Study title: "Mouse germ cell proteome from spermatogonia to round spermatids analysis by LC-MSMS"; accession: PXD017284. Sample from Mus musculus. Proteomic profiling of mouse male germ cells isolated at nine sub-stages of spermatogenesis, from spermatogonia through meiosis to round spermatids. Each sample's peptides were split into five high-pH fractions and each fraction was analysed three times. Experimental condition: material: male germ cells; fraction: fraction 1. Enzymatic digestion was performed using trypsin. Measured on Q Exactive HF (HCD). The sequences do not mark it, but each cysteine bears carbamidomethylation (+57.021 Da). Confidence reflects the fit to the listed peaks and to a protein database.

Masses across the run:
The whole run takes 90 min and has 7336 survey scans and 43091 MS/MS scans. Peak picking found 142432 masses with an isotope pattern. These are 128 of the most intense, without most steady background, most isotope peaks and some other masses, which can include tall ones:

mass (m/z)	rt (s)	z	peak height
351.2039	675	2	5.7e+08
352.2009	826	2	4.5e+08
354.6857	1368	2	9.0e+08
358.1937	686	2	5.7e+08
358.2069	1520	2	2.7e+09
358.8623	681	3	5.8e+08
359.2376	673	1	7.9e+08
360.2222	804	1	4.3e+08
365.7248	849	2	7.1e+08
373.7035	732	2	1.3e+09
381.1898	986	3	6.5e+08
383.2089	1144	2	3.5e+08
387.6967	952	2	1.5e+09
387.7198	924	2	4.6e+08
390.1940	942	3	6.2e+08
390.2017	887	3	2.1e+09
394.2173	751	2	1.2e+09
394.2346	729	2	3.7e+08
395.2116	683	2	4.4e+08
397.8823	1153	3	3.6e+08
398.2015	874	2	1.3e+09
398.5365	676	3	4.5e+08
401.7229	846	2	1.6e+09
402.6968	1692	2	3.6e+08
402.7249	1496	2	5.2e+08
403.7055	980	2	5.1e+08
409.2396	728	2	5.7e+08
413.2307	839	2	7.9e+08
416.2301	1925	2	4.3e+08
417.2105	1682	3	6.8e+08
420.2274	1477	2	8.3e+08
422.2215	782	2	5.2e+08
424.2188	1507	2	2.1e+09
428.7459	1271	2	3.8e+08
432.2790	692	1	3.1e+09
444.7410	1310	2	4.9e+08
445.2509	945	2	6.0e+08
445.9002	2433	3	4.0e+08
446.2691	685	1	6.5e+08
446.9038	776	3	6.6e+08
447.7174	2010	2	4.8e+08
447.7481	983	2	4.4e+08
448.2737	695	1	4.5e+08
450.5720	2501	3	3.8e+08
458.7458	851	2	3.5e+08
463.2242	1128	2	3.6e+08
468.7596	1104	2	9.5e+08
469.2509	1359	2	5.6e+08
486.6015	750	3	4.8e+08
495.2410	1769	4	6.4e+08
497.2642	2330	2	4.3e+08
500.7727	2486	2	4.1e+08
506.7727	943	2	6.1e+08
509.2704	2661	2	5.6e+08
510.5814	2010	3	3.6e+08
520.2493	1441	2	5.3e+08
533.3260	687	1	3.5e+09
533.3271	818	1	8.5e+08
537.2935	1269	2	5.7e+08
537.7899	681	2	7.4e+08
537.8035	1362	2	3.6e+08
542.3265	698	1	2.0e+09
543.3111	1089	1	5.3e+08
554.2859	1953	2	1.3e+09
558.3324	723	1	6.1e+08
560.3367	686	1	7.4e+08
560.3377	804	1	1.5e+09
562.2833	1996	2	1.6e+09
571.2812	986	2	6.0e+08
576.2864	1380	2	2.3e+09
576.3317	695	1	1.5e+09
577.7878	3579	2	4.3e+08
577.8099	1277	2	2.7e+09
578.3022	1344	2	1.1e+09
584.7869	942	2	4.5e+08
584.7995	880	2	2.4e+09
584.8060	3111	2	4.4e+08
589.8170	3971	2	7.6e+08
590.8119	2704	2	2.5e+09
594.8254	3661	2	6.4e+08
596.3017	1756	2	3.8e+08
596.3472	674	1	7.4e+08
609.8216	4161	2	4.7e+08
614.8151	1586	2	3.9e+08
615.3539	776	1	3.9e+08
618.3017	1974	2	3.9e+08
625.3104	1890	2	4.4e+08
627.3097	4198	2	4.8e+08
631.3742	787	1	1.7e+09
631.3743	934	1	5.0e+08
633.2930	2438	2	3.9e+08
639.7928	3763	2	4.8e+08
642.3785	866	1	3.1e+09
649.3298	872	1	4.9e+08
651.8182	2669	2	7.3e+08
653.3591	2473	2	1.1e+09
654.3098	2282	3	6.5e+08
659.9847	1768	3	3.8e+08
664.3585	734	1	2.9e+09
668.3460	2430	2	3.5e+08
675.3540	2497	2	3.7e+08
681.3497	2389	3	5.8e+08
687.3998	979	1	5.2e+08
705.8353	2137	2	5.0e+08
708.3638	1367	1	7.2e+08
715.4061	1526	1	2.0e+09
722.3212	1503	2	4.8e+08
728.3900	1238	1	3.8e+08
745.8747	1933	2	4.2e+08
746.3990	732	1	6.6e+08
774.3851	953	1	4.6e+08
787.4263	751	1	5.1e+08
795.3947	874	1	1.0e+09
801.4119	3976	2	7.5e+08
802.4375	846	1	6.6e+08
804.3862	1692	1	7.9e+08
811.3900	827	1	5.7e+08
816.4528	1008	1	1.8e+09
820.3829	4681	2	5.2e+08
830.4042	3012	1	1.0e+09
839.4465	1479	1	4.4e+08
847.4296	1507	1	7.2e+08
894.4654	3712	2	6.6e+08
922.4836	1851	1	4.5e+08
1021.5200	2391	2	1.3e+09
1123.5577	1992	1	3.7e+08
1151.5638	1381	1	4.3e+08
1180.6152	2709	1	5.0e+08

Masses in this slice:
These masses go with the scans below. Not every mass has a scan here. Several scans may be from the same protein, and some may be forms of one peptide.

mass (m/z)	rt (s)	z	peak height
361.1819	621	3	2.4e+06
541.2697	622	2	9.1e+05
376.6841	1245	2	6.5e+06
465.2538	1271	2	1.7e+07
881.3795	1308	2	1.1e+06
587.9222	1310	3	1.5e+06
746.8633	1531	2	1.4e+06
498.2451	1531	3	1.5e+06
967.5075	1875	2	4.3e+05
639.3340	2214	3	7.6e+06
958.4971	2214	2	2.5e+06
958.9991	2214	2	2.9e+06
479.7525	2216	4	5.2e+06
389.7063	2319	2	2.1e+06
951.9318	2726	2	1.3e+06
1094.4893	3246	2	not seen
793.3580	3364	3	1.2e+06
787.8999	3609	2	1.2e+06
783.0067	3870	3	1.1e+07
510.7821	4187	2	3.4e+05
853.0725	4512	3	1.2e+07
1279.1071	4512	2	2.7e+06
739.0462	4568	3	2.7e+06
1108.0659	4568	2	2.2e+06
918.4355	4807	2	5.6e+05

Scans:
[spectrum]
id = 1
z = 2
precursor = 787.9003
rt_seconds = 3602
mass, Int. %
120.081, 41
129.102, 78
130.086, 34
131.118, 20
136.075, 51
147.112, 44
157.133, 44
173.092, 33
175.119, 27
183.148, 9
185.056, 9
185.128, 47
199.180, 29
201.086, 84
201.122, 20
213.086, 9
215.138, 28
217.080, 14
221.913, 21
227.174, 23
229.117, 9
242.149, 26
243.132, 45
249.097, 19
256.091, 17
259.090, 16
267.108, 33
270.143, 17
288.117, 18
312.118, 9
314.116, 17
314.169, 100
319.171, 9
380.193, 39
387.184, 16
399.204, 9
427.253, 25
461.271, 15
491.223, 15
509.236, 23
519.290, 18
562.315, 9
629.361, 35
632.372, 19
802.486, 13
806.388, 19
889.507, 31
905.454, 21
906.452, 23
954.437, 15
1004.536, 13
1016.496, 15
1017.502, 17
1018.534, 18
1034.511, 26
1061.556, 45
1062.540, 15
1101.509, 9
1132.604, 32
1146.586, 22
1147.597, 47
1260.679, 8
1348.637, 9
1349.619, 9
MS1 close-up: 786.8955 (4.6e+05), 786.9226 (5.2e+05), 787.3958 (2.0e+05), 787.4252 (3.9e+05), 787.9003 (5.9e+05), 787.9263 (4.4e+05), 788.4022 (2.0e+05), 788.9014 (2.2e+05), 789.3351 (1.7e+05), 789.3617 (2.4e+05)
Matched peaks: y1 +R at 175.12 | y3 +SG at 319.17 | y5 +SL at 519.29 | y6 +L at 632.37 | y9 +SGI at 889.51 | y10 +N(+0.98) at 1004.54 | y11 +G at 1061.56 | y12 +A at 1132.60 | b2 +AL at 185.13 | b3 +E at 314.17 | a2 at 157.13
Assignment: ALEEAGN(+0.98)SGILSLSGR (secure)
Protein: Leucine-rich repeat and calponin homology domain-containing protein 2 (Lrch2, Q3UMG5)

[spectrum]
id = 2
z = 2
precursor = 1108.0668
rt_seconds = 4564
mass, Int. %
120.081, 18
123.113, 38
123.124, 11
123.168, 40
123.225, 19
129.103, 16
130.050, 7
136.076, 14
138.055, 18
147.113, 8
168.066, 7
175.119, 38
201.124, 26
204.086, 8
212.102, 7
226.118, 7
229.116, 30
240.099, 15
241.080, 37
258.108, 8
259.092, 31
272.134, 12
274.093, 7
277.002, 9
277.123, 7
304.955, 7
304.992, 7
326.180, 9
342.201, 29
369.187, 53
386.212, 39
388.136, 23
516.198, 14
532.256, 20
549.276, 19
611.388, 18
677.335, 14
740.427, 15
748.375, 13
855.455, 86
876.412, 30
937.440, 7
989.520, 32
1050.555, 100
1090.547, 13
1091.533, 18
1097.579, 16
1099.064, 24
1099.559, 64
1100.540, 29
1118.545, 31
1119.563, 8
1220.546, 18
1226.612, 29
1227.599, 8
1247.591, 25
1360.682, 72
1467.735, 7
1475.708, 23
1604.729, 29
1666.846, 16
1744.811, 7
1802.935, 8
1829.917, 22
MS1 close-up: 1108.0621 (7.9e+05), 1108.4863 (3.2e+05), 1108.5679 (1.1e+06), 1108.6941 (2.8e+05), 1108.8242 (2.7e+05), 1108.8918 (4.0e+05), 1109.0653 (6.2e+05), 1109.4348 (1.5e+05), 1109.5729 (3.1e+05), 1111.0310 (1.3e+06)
Matched peaks: y1 +R at 175.12 | y3 +PN at 386.21 | y4 +Y at 549.28 | y5 +Q at 677.34 | y6 +A at 748.38 | y8 +LQ at 989.52 | y9 +E at 1118.55 | y10 +E at 1247.59 | y11 +L at 1360.68 | y12 +D at 1475.71 | y13 +E at 1604.73 | y17^2 at 1050.56 | b2 +DI at 229.12 | b3 +I at 342.20 | b5 +LR at 611.39 | b6 +E at 740.43 | b7 +D at 855.46 | b9 +LE at 1097.58 | b10 +E at 1226.61 | b14 at 1666.85 | b15 +Y at 1829.92 | y2-17 at 272.13 | y3-17 at 369.19 | y4-17 at 532.26 | y9-18 at 1100.54 | a2 at 201.12 | prec-18^2 at 1099.06 | prec-17^2 at 1099.56 | internal-PN at 212.10 | internal-EE-18 at 241.08 | internal-EE at 259.09 | immonium Y at 136.08
Assignment: DIILREDLEELQAQYPNR (secure)
Protein: NADH-cytochrome b5 reductase 1 (Cyb5r1, Q9DB73)

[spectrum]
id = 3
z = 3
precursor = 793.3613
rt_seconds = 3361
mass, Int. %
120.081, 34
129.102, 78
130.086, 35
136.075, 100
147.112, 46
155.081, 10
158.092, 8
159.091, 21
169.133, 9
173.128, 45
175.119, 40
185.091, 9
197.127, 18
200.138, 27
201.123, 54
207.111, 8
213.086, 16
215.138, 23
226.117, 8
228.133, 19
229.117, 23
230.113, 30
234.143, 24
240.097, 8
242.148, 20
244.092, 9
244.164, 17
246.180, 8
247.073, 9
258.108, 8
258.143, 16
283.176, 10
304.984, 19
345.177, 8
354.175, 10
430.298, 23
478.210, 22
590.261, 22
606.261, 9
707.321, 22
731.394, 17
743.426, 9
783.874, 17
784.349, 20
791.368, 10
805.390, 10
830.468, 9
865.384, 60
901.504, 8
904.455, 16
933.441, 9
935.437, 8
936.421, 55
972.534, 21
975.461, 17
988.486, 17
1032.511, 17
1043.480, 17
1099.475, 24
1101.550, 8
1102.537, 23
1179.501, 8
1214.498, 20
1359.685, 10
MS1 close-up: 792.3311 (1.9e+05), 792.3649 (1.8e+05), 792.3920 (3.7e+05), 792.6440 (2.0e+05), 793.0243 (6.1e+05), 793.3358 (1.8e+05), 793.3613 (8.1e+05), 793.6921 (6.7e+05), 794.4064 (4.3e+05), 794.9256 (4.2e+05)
Matched peaks: y1 +K at 147.11 | y2 +S at 234.14 | y4 +DE at 478.21 | y5 +Q at 606.26 | y6 +T at 707.32 | y8 +AS at 865.38 | y9 +A at 936.42 | y10 +Y at 1099.48 | y11 +D at 1214.50 | b2 +VP at 197.13 | b7 at 791.37 | b8 +L at 904.46 | b9 +Q at 1032.51 | y1-18 at 129.10 | y1-17 at 130.09 | y3-18 at 345.18 | a2 at 169.13 | internal-AAS at 230.11 | internal-PGK at 283.18 | immonium Y at 136.08
Assignment: VPGKYDMLQMDYAASTQDESK isolated at M+1 (secure)
Protein: Poly [ADP-ribose] polymerase 2 (Parp2, O88554)

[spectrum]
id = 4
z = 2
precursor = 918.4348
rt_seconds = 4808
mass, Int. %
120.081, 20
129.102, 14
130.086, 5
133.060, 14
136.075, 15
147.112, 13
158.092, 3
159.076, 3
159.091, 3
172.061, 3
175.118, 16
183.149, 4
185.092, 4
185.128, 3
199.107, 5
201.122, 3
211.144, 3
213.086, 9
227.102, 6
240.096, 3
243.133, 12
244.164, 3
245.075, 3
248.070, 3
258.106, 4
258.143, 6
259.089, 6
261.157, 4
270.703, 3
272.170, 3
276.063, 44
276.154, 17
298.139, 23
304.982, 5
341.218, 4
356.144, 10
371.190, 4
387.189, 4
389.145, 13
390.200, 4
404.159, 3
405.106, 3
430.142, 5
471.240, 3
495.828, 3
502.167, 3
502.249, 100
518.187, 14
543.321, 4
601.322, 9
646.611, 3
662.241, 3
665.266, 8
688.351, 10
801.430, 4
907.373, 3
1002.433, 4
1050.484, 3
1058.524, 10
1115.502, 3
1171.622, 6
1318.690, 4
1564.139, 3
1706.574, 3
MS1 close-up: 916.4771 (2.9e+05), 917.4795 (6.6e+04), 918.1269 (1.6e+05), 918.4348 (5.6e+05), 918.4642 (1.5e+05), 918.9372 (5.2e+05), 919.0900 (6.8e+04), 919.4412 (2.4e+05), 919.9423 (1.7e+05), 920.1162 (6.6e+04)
Matched peaks: y1 +K at 147.11 | y2 +E at 276.15 | y4 +PE at 502.25 | y5 +V at 601.32 | y6 +S at 688.35 | y7 +L at 801.43 | y9 +EQ at 1058.52 | y10 +I at 1171.62 | y11 +F at 1318.69 | b2 +DC at 276.06 | b3 +L at 389.15 | b4 +E at 518.19 | b5 +F at 665.27 | b7 +IE at 907.37 | y1-18 at 129.10 | y1-17 at 130.09 | y2-18 at 258.14 | y3-18 at 387.19 | a2 at 248.07 | internal-PE-28 at 199.11 | internal-LS at 201.12 | internal-PE at 227.10 | internal-EQ-18 at 240.10 | internal-LE at 243.13 | internal-EQ at 258.11 | internal-EE at 259.09 | internal-FI at 261.16 | internal-PEE at 356.14 | internal-IEQ at 371.19 | internal-LEF at 390.20 | immonium F at 120.08
Assignment: DCLEFIEQLSVPEEK (secure)
Protein: TBC1 domain family member 23 (Tbc1d23, Q8K0F1)

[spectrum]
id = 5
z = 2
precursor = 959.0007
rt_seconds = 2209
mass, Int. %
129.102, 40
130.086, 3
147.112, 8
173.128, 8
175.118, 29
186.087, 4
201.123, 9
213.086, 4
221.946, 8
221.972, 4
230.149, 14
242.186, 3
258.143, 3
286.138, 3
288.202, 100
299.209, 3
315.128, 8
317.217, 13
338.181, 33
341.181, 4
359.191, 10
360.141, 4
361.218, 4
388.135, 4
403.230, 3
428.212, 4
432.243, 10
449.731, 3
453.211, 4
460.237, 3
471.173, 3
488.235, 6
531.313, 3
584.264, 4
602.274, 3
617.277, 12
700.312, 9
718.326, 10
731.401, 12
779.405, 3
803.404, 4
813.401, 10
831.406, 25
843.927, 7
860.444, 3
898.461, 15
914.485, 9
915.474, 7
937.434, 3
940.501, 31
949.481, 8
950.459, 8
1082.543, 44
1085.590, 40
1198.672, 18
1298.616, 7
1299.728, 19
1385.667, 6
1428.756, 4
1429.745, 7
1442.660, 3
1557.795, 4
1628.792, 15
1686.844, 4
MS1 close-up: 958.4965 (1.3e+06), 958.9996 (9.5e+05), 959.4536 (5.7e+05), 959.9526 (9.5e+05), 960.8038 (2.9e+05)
Matched peaks: y1 +R at 175.12 | y2 +L at 288.20 | y3 +D at 403.23 | y6 +SQL at 731.40 | y7 +E at 860.44 | y9 +KP at 1085.59 | y10 +L at 1198.67 | y11 +T at 1299.73 | y12 +E at 1428.76 | y13 +E at 1557.80 | y13^2 at 779.41 | y14 +E at 1686.84 | y14^2 at 843.93 | b2 +TK at 230.15 | b3 +E at 359.19 | b4 +E at 488.24 | b5 +E at 617.28 | b6 +T at 718.33 | b7 +L at 831.41 | b14 at 1628.79 | b3-18 at 341.18 | b6-18 at 700.31 | b7-18 at 813.40 | a4 at 460.24 | internal-LK at 242.19 | internal-KE at 258.14 | internal-EET at 360.14 | internal-EEE at 388.14
Assignment: TKEEETLKPESQLDLR isolated at M+1 (probable)
Protein: Poly [ADP-ribose] polymerase 2 (Parp2, O88554)

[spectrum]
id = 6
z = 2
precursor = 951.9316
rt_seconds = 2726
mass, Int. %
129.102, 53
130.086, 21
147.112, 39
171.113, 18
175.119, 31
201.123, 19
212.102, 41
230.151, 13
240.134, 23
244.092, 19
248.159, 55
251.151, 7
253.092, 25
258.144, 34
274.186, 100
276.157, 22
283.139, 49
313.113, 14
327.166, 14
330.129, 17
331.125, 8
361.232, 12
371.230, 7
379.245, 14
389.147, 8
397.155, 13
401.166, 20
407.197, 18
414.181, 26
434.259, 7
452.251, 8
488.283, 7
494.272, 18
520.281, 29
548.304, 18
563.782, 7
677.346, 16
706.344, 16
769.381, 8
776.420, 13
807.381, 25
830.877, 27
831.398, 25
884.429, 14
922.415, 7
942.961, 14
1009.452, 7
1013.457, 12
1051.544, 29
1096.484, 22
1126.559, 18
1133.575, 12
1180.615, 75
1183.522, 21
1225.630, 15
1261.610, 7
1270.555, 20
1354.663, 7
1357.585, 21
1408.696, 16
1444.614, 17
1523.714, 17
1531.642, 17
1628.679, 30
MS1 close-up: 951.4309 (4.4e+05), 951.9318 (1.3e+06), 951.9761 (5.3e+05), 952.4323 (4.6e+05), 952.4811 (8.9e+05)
Matched peaks: y1 +K at 147.11 | y2 +E at 276.16 | y3 +M at 407.20 | y4 +L at 520.28 | y6 +GE at 706.34 | y8 +DT at 922.42 | y9 +S at 1009.45 | y10 +S at 1096.48 | y11 +S at 1183.52 | y12 +S at 1270.56 | y13 +S at 1357.59 | y14 +S at 1444.61 | y15 +S at 1531.64 | b2 +LG at 171.11 | b4 +LS at 371.23 | y1-18 at 129.10 | y1-17 at 130.09 | y2-18 at 258.14
Assignment: LGLSSSSSSSSDTGELMEK isolated at M+1 (secure)
Protein: Speedy protein A (Spdya, Q5IBH7)

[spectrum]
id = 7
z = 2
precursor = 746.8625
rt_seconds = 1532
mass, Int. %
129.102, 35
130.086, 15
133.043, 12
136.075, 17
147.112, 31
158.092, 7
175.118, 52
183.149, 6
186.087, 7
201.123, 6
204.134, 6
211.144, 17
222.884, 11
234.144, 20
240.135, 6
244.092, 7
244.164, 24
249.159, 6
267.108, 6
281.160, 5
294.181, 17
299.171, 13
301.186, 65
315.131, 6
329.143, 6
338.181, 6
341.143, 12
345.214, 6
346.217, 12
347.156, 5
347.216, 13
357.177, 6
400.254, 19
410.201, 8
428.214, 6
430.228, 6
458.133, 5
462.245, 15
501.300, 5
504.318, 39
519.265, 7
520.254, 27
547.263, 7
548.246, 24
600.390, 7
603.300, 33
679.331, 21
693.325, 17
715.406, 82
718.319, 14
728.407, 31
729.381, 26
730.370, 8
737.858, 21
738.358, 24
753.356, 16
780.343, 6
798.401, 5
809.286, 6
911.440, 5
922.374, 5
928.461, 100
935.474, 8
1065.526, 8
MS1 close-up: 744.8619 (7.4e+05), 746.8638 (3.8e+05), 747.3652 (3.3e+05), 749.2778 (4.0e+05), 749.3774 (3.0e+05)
Matched peaks: y1 +R at 175.12 | y2 +Y at 338.18 | y4 +QH at 603.30 | y5 +D at 718.32 | y7 +PL at 928.46 | y8 +H at 1065.53 | b2 +QG at 186.09 | b3 +L at 299.17 | b4 +E at 428.21 | y7-17 at 911.44 | b3-18 at 281.16 | b4-18 at 410.20 | b5-18 at 547.26 | b5-17 at 548.25 | a2 at 158.09 | prec-18^2 at 737.86 | prec-17^2 at 738.36 | internal-LDQ at 357.18 | immonium Y at 136.08
Assignment: QGLEHPLDQHYR (secure)
Protein: Poly [ADP-ribose] polymerase 2 (Parp2, O88554)

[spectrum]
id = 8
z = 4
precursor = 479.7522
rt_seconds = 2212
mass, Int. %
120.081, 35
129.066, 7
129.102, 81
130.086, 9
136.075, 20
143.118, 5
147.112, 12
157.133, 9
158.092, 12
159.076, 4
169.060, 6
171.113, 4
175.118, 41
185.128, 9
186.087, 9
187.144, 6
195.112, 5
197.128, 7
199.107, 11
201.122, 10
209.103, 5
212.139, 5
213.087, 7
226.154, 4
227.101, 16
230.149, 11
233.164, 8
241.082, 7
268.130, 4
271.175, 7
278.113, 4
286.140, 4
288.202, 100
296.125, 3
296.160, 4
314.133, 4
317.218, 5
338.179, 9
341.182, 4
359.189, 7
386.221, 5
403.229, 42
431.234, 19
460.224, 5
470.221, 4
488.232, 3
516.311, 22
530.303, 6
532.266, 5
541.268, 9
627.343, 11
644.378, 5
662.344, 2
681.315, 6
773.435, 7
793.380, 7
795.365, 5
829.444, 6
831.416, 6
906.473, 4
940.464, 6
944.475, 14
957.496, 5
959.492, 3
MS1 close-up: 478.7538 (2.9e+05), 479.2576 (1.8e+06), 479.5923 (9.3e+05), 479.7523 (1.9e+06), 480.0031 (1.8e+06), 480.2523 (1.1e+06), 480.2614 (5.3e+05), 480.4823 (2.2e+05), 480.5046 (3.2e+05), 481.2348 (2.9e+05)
Matched peaks: y1 +R at 175.12 | y2 +L at 288.20 | y3 +D at 403.23 | y4 +L at 516.31 | y5 +Q at 644.38 | y8 +PES at 957.50 | b2 +TK at 230.15 | b3 +E at 359.19 | b4 +E at 488.23 | b7 +ETL at 831.42 | b8 +K at 959.49 | y1-17 at 158.09 | y2-17 at 271.18 | y5-17 at 627.34 | y8-17 at 940.46 | b2-18 at 212.14 | b3-18 at 341.18 | b4-18 at 470.22 | internal-PE-28 at 199.11 | internal-KP at 226.15 | internal-PE at 227.10 | internal-PES-18 at 296.13 | internal-PES at 314.13
Assignment: TKEEETLKPESQLDLR (secure)
Protein: Poly [ADP-ribose] polymerase 2 (Parp2, O88554)

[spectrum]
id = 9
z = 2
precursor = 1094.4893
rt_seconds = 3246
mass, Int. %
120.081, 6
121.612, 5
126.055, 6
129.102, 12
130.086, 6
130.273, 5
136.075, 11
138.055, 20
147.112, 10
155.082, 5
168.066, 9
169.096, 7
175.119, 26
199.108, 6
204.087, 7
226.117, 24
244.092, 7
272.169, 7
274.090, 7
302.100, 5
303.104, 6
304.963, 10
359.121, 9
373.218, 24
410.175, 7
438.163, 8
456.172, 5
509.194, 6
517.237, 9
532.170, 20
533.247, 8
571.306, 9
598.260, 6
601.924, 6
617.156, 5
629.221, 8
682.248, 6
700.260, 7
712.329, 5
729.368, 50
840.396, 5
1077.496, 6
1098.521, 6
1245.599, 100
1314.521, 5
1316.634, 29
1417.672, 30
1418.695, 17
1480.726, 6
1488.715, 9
Matched peaks: y1 +R at 175.12 | y3 +PT at 373.22 | y4 +C at 533.25 | y6 +PV at 729.37 | y10 at 1245.60 | y11 +A at 1316.63 | y12 +T at 1417.67 | y13 +A at 1488.72 | b2 +(+42.01)-ME at 303.10 | b5 +GDG at 532.17 | b6 +P at 629.22 | b7 +A at 700.26 | y7-17 at 840.40 | b7-18 at 682.25 | b13-17 at 1314.52 | internal-GP at 155.08 | internal-PA at 169.10 | internal-PT at 199.11 | internal-PQ at 226.12 | internal-EGD at 302.10 | internal-EGDG at 359.12 | internal-PQYQ at 517.24 | immonium Y at 136.08
Assignment: (+42.01)-MEGDGPAATAPQYQPVCPTR (secure)
Protein: Protein N-terminal glutamine amidohydrolase (Ntaq1, Q80WB5)

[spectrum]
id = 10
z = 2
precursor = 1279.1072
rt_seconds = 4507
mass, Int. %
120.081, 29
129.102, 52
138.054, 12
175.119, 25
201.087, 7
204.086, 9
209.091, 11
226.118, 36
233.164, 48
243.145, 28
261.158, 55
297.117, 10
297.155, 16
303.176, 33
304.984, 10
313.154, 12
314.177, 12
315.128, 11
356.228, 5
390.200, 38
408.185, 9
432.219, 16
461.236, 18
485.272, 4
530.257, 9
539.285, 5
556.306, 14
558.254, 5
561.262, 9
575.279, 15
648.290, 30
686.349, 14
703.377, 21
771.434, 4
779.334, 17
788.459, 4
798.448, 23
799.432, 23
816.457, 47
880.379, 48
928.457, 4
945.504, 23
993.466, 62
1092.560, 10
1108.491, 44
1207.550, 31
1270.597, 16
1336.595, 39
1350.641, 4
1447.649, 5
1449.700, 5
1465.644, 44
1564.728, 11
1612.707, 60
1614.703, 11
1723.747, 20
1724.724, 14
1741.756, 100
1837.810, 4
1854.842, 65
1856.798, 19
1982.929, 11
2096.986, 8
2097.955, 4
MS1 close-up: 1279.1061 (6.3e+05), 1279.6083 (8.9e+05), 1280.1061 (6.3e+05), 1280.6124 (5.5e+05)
Matched peaks: y1 +R at 175.12 | y2 +Q at 303.18 | y3 +E at 432.22 | y4 +E at 561.26 | y5 +S at 648.29 | y6 +M at 779.33 | y7 +T at 880.38 | y8 +I at 993.47 | y9 +D at 1108.49 | y10 +V at 1207.55 | y11 +E at 1336.60 | y12 +E at 1465.64 | y13 +F at 1612.71 | y14 +E at 1741.76 | y15 +I at 1854.84 | y16 +K at 1982.93 | y17 +N at 2096.99 | b2 +FL at 261.16 | b3 +E at 390.20 | b4 +A at 461.24 | b5 +N at 575.28 | b6 +K at 703.38 | b7 +I at 816.46 | b8 +E at 945.50 | b9 +F at 1092.56 | b11 +EE at 1350.64 | b12 +V at 1449.70 | b13 +D at 1564.73 | y12-18 at 1447.65 | y14-18 at 1723.75 | y14-17 at 1724.72 | y15-17 at 1837.81 | b2-18 at 243.15 | b5-17 at 558.25 | b6-17 at 686.35 | b7-18 at 798.45 | b7-17 at 799.43 | a2 at 233.16 | a7 at 788.46 | prec-17^2 at 1270.60 | internal-EA at 201.09 | internal-EAN-18 at 297.12 | internal-EAN at 315.13 | internal-NKI at 356.23 | internal-NKIE at 485.27 | immonium F at 120.08
Assignment: FLEANKIEFEEVDITMSEEQR (secure)
Protein: SH3 domain-binding glutamic acid-rich-like protein 2 (Sh3bgrl2, Q8BG73)

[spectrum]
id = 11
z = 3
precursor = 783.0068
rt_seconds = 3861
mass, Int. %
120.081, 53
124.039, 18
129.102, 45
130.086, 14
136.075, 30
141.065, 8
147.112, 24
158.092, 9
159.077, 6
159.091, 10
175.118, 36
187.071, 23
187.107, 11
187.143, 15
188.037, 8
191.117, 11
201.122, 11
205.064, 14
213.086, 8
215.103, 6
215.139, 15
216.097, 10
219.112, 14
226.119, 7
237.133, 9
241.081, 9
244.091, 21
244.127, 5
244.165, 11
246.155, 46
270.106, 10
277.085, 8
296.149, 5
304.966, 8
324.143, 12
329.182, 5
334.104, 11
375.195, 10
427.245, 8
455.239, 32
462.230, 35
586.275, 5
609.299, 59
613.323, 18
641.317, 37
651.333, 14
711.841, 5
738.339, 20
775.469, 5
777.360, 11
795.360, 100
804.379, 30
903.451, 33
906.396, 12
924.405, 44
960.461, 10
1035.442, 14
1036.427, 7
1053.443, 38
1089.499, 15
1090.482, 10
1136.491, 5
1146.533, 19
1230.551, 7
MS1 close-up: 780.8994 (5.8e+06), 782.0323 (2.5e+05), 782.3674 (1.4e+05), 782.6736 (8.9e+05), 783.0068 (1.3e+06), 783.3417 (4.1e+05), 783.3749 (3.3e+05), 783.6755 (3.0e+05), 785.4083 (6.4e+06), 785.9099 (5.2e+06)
Matched peaks: none made
Assignment: unknown

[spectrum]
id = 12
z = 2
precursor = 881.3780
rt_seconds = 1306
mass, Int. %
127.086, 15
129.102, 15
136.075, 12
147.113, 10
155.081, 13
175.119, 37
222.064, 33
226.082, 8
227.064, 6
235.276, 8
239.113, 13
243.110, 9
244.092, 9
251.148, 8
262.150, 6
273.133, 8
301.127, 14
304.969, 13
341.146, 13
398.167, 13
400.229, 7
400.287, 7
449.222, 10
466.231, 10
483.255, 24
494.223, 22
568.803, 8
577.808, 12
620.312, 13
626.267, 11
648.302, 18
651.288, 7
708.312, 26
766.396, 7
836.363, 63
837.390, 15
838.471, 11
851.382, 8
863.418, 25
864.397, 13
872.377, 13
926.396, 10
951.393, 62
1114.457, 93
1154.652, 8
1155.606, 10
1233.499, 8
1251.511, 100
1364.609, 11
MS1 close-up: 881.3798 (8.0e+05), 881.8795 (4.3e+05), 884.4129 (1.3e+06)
Matched peaks: y1 +R at 175.12 | y2 +S at 262.15 | y5 +CQT at 651.29 | y6 +G at 708.31 | y7 +Q at 836.36 | y8 +D at 951.39 | y9 +Y at 1114.46 | y10 +H at 1251.51 | y10^2 at 626.27 | y11 +L at 1364.61 | b2 +GP at 155.08 | b4 +EN at 398.17 | b6 +LH at 648.30 | b8 +YD at 926.40 | y10-18 at 1233.50 | b5-17 at 494.22 | a2 at 127.09 | a6 at 620.31 | prec-18^2 at 872.38 | internal-EN-18 at 226.08 | internal-EN at 244.09 | internal-LH at 251.15 | internal-HY-28 at 273.13 | internal-HY at 301.13 | internal-PEN at 341.15 | immonium Y at 136.08
Assignment: GPENLHYDQGCQTSR (secure)
Protein: Zinc finger MYM-type protein 2 (Zmym2, Q9CU65)

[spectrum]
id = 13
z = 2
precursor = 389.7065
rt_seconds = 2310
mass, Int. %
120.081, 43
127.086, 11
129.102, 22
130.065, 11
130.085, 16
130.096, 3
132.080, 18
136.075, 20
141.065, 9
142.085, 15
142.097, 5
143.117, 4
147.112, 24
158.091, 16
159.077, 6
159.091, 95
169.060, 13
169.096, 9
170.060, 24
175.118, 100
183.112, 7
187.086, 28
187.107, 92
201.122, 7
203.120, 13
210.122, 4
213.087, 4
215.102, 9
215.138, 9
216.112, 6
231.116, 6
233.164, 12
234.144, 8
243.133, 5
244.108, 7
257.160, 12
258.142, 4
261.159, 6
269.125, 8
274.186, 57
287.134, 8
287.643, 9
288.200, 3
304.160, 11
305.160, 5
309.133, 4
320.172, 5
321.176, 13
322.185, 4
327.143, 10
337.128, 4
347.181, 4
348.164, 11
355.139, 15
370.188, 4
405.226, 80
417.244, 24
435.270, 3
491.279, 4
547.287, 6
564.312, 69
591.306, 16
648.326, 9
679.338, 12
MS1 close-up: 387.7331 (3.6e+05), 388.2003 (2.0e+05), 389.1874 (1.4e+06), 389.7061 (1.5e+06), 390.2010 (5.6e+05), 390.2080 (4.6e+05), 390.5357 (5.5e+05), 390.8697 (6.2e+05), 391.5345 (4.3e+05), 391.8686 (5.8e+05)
Matched peaks: none made
Assignment: unknown

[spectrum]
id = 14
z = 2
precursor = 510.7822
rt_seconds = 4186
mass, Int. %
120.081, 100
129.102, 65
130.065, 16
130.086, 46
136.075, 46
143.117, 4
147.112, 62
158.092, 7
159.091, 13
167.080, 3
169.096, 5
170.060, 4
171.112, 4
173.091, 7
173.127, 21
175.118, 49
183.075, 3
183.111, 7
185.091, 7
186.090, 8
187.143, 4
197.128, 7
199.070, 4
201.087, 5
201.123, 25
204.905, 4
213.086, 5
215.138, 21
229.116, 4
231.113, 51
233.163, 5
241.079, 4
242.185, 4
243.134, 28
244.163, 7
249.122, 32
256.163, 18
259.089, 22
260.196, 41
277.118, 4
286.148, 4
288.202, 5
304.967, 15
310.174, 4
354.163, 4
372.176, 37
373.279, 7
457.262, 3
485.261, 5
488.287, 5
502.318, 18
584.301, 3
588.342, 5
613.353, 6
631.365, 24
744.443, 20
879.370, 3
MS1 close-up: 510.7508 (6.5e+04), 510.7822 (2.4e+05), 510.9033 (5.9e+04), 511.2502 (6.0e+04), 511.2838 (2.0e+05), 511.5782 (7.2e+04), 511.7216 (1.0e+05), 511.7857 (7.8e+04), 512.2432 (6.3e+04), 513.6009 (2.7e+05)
Matched peaks: y1 +K at 147.11 | y2 +I at 260.20 | y3 +I at 373.28 | y4 +E at 502.32 | y5 +E at 631.37 | y6 +L at 744.44 | b2 +EF at 277.12 | y1-18 at 129.10 | y1-17 at 130.09 | y2-18 at 242.19 | y5-18 at 613.35 | a2 at 249.12 | internal-LEE-18 at 354.16 | internal-LEE at 372.18 | internal-LEEI at 485.26 | immonium F at 120.08
Assignment: EFLEEIIK (probable) or EFLEELLK (outside chance)
Protein: Ubiquitin-protein ligase E3B (Ube3b, Q9ES34)

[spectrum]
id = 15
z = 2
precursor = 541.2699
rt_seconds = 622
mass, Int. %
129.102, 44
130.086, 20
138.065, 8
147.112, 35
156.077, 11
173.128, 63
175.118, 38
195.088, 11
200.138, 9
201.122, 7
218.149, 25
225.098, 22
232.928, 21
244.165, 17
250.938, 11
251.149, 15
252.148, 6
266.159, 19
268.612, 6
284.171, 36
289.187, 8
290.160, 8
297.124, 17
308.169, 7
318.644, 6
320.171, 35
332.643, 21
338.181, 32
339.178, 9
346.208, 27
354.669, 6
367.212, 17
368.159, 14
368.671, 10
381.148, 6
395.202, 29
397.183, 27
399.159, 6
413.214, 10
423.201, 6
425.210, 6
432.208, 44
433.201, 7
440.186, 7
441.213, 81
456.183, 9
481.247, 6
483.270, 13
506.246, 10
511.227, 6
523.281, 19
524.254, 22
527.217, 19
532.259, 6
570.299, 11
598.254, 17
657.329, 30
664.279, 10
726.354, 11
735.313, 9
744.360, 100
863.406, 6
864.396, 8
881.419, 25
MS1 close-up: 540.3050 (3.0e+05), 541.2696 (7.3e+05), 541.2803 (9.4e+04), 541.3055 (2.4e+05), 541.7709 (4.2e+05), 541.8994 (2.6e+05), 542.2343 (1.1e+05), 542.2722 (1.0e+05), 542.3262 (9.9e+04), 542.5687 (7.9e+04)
Matched peaks: y1 +K at 147.11 | y2 +A at 218.15 | y3 +A at 289.19 | y4 +G at 346.21 | y5 +H at 483.27 | y6 +S at 570.30 | y7 +S at 657.33 | y8 +S at 744.36 | y9 +H at 881.42 | y9^2 at 441.21 | b2 +SL at 201.12 | b3 +H at 338.18 | b4 +S at 425.21 | b7^2 +SSH at 368.67 | b8^2 +G at 397.18 | b9 +A at 864.40 | y1-18 at 129.10 | y1-17 at 130.09 | y2-18 at 200.14 | y8-18 at 726.35 | y9-18 at 863.41 | y9-18^2 at 432.21 | b3-18 at 320.17 | a2 at 173.13 | internal-HG at 195.09 | internal-HS at 225.10 | internal-LH at 251.15 | internal-HSSS at 399.16
Assignment: SLHSSSHGAAK (secure)
Protein: Cytoskeleton-associated protein 2 (Ckap2, Q3V1H1)

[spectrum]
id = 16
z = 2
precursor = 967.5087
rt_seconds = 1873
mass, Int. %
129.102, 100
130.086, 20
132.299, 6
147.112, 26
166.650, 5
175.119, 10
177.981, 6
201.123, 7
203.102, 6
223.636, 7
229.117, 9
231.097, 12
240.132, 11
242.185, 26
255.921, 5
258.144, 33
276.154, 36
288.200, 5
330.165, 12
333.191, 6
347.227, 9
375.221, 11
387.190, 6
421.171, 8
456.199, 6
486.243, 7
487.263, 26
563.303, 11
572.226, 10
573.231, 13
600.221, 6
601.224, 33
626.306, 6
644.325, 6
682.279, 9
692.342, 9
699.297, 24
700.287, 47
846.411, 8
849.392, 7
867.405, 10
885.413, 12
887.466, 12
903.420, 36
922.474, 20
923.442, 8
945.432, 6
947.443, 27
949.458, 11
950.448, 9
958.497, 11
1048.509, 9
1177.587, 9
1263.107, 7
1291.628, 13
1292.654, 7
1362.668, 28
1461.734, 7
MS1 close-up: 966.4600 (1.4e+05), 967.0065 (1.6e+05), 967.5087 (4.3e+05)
Matched peaks: y1 +K at 147.11 | y2 +E at 276.15 | y3 +V at 375.22 | y5 +ST at 563.30 | y6 +E at 692.34 | y9 +ENI at 1048.51 | y11 +DK at 1291.63 | y12 +A at 1362.67 | y13 +V at 1461.73 | y15^2 +TE at 846.41 | b2 +LK at 242.19 | y1-18 at 129.10 | y1-17 at 130.09 | y2-18 at 258.14 | prec-17^2 at 958.50 | internal-TEV at 330.17
Assignment: LKTEVADKENIESTVEK isolated at M+1 (secure)
Protein: Cytoskeleton-associated protein 2 (Ckap2, Q3V1H1)

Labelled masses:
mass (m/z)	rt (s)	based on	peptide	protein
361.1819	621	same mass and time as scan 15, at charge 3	SLHSSSHGAAK	Ckap2
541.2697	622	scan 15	SLHSSSHGAAK	Ckap2
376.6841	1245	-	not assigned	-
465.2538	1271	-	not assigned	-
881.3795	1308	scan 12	GPENLHYDQGCQTSR	Zmym2
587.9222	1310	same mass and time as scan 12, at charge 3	GPENLHYDQGCQTSR	Zmym2
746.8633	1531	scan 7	QGLEHPLDQHYR	Parp2
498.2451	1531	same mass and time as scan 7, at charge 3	QGLEHPLDQHYR	Parp2
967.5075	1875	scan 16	LKTEVADKENIESTVEK isolated at M+1	Ckap2
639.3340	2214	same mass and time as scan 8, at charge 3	TKEEETLKPESQLDLR	Parp2
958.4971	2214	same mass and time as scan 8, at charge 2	TKEEETLKPESQLDLR	Parp2
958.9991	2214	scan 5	TKEEETLKPESQLDLR isolated at M+1	Parp2
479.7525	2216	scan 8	TKEEETLKPESQLDLR	Parp2
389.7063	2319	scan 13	not assigned	-
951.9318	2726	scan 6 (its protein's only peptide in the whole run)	LGLSSSSSSSSDTGELMEK isolated at M+1	Spdya (rests on one peptide)
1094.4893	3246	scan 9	(+42.01)-MEGDGPAATAPQYQPVCPTR	Ntaq1
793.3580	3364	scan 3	VPGKYDMLQMDYAASTQDESK isolated at M+1	Parp2
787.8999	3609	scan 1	ALEEAGN(+0.98)SGILSLSGR	Lrch2
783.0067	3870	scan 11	not assigned	-
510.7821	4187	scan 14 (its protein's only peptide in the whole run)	EFLEEIIK	Ube3b (rests on one peptide)
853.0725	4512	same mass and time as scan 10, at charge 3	FLEANKIEFEEVDITMSEEQR	Sh3bgrl2
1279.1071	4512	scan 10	FLEANKIEFEEVDITMSEEQR	Sh3bgrl2
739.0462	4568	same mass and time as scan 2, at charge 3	DIILREDLEELQAQYPNR	Cyb5r1
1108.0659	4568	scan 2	DIILREDLEELQAQYPNR	Cyb5r1
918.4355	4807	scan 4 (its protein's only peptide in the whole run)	DCLEFIEQLSVPEEK	Tbc1d23 (rests on one peptide)

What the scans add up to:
- Scans 3, 5, 7 and 8: 3 peptides of Poly [ADP-ribose] polymerase 2 (Parp2, O88554). These scans cover residues 177-213 and 328-339 of its 559 residues.
- Scans 15 and 16: 2 peptides of Cytoskeleton-associated protein 2 (Ckap2, Q3V1H1). These scans cover residues 84-100 and 256-266 of its 664 residues.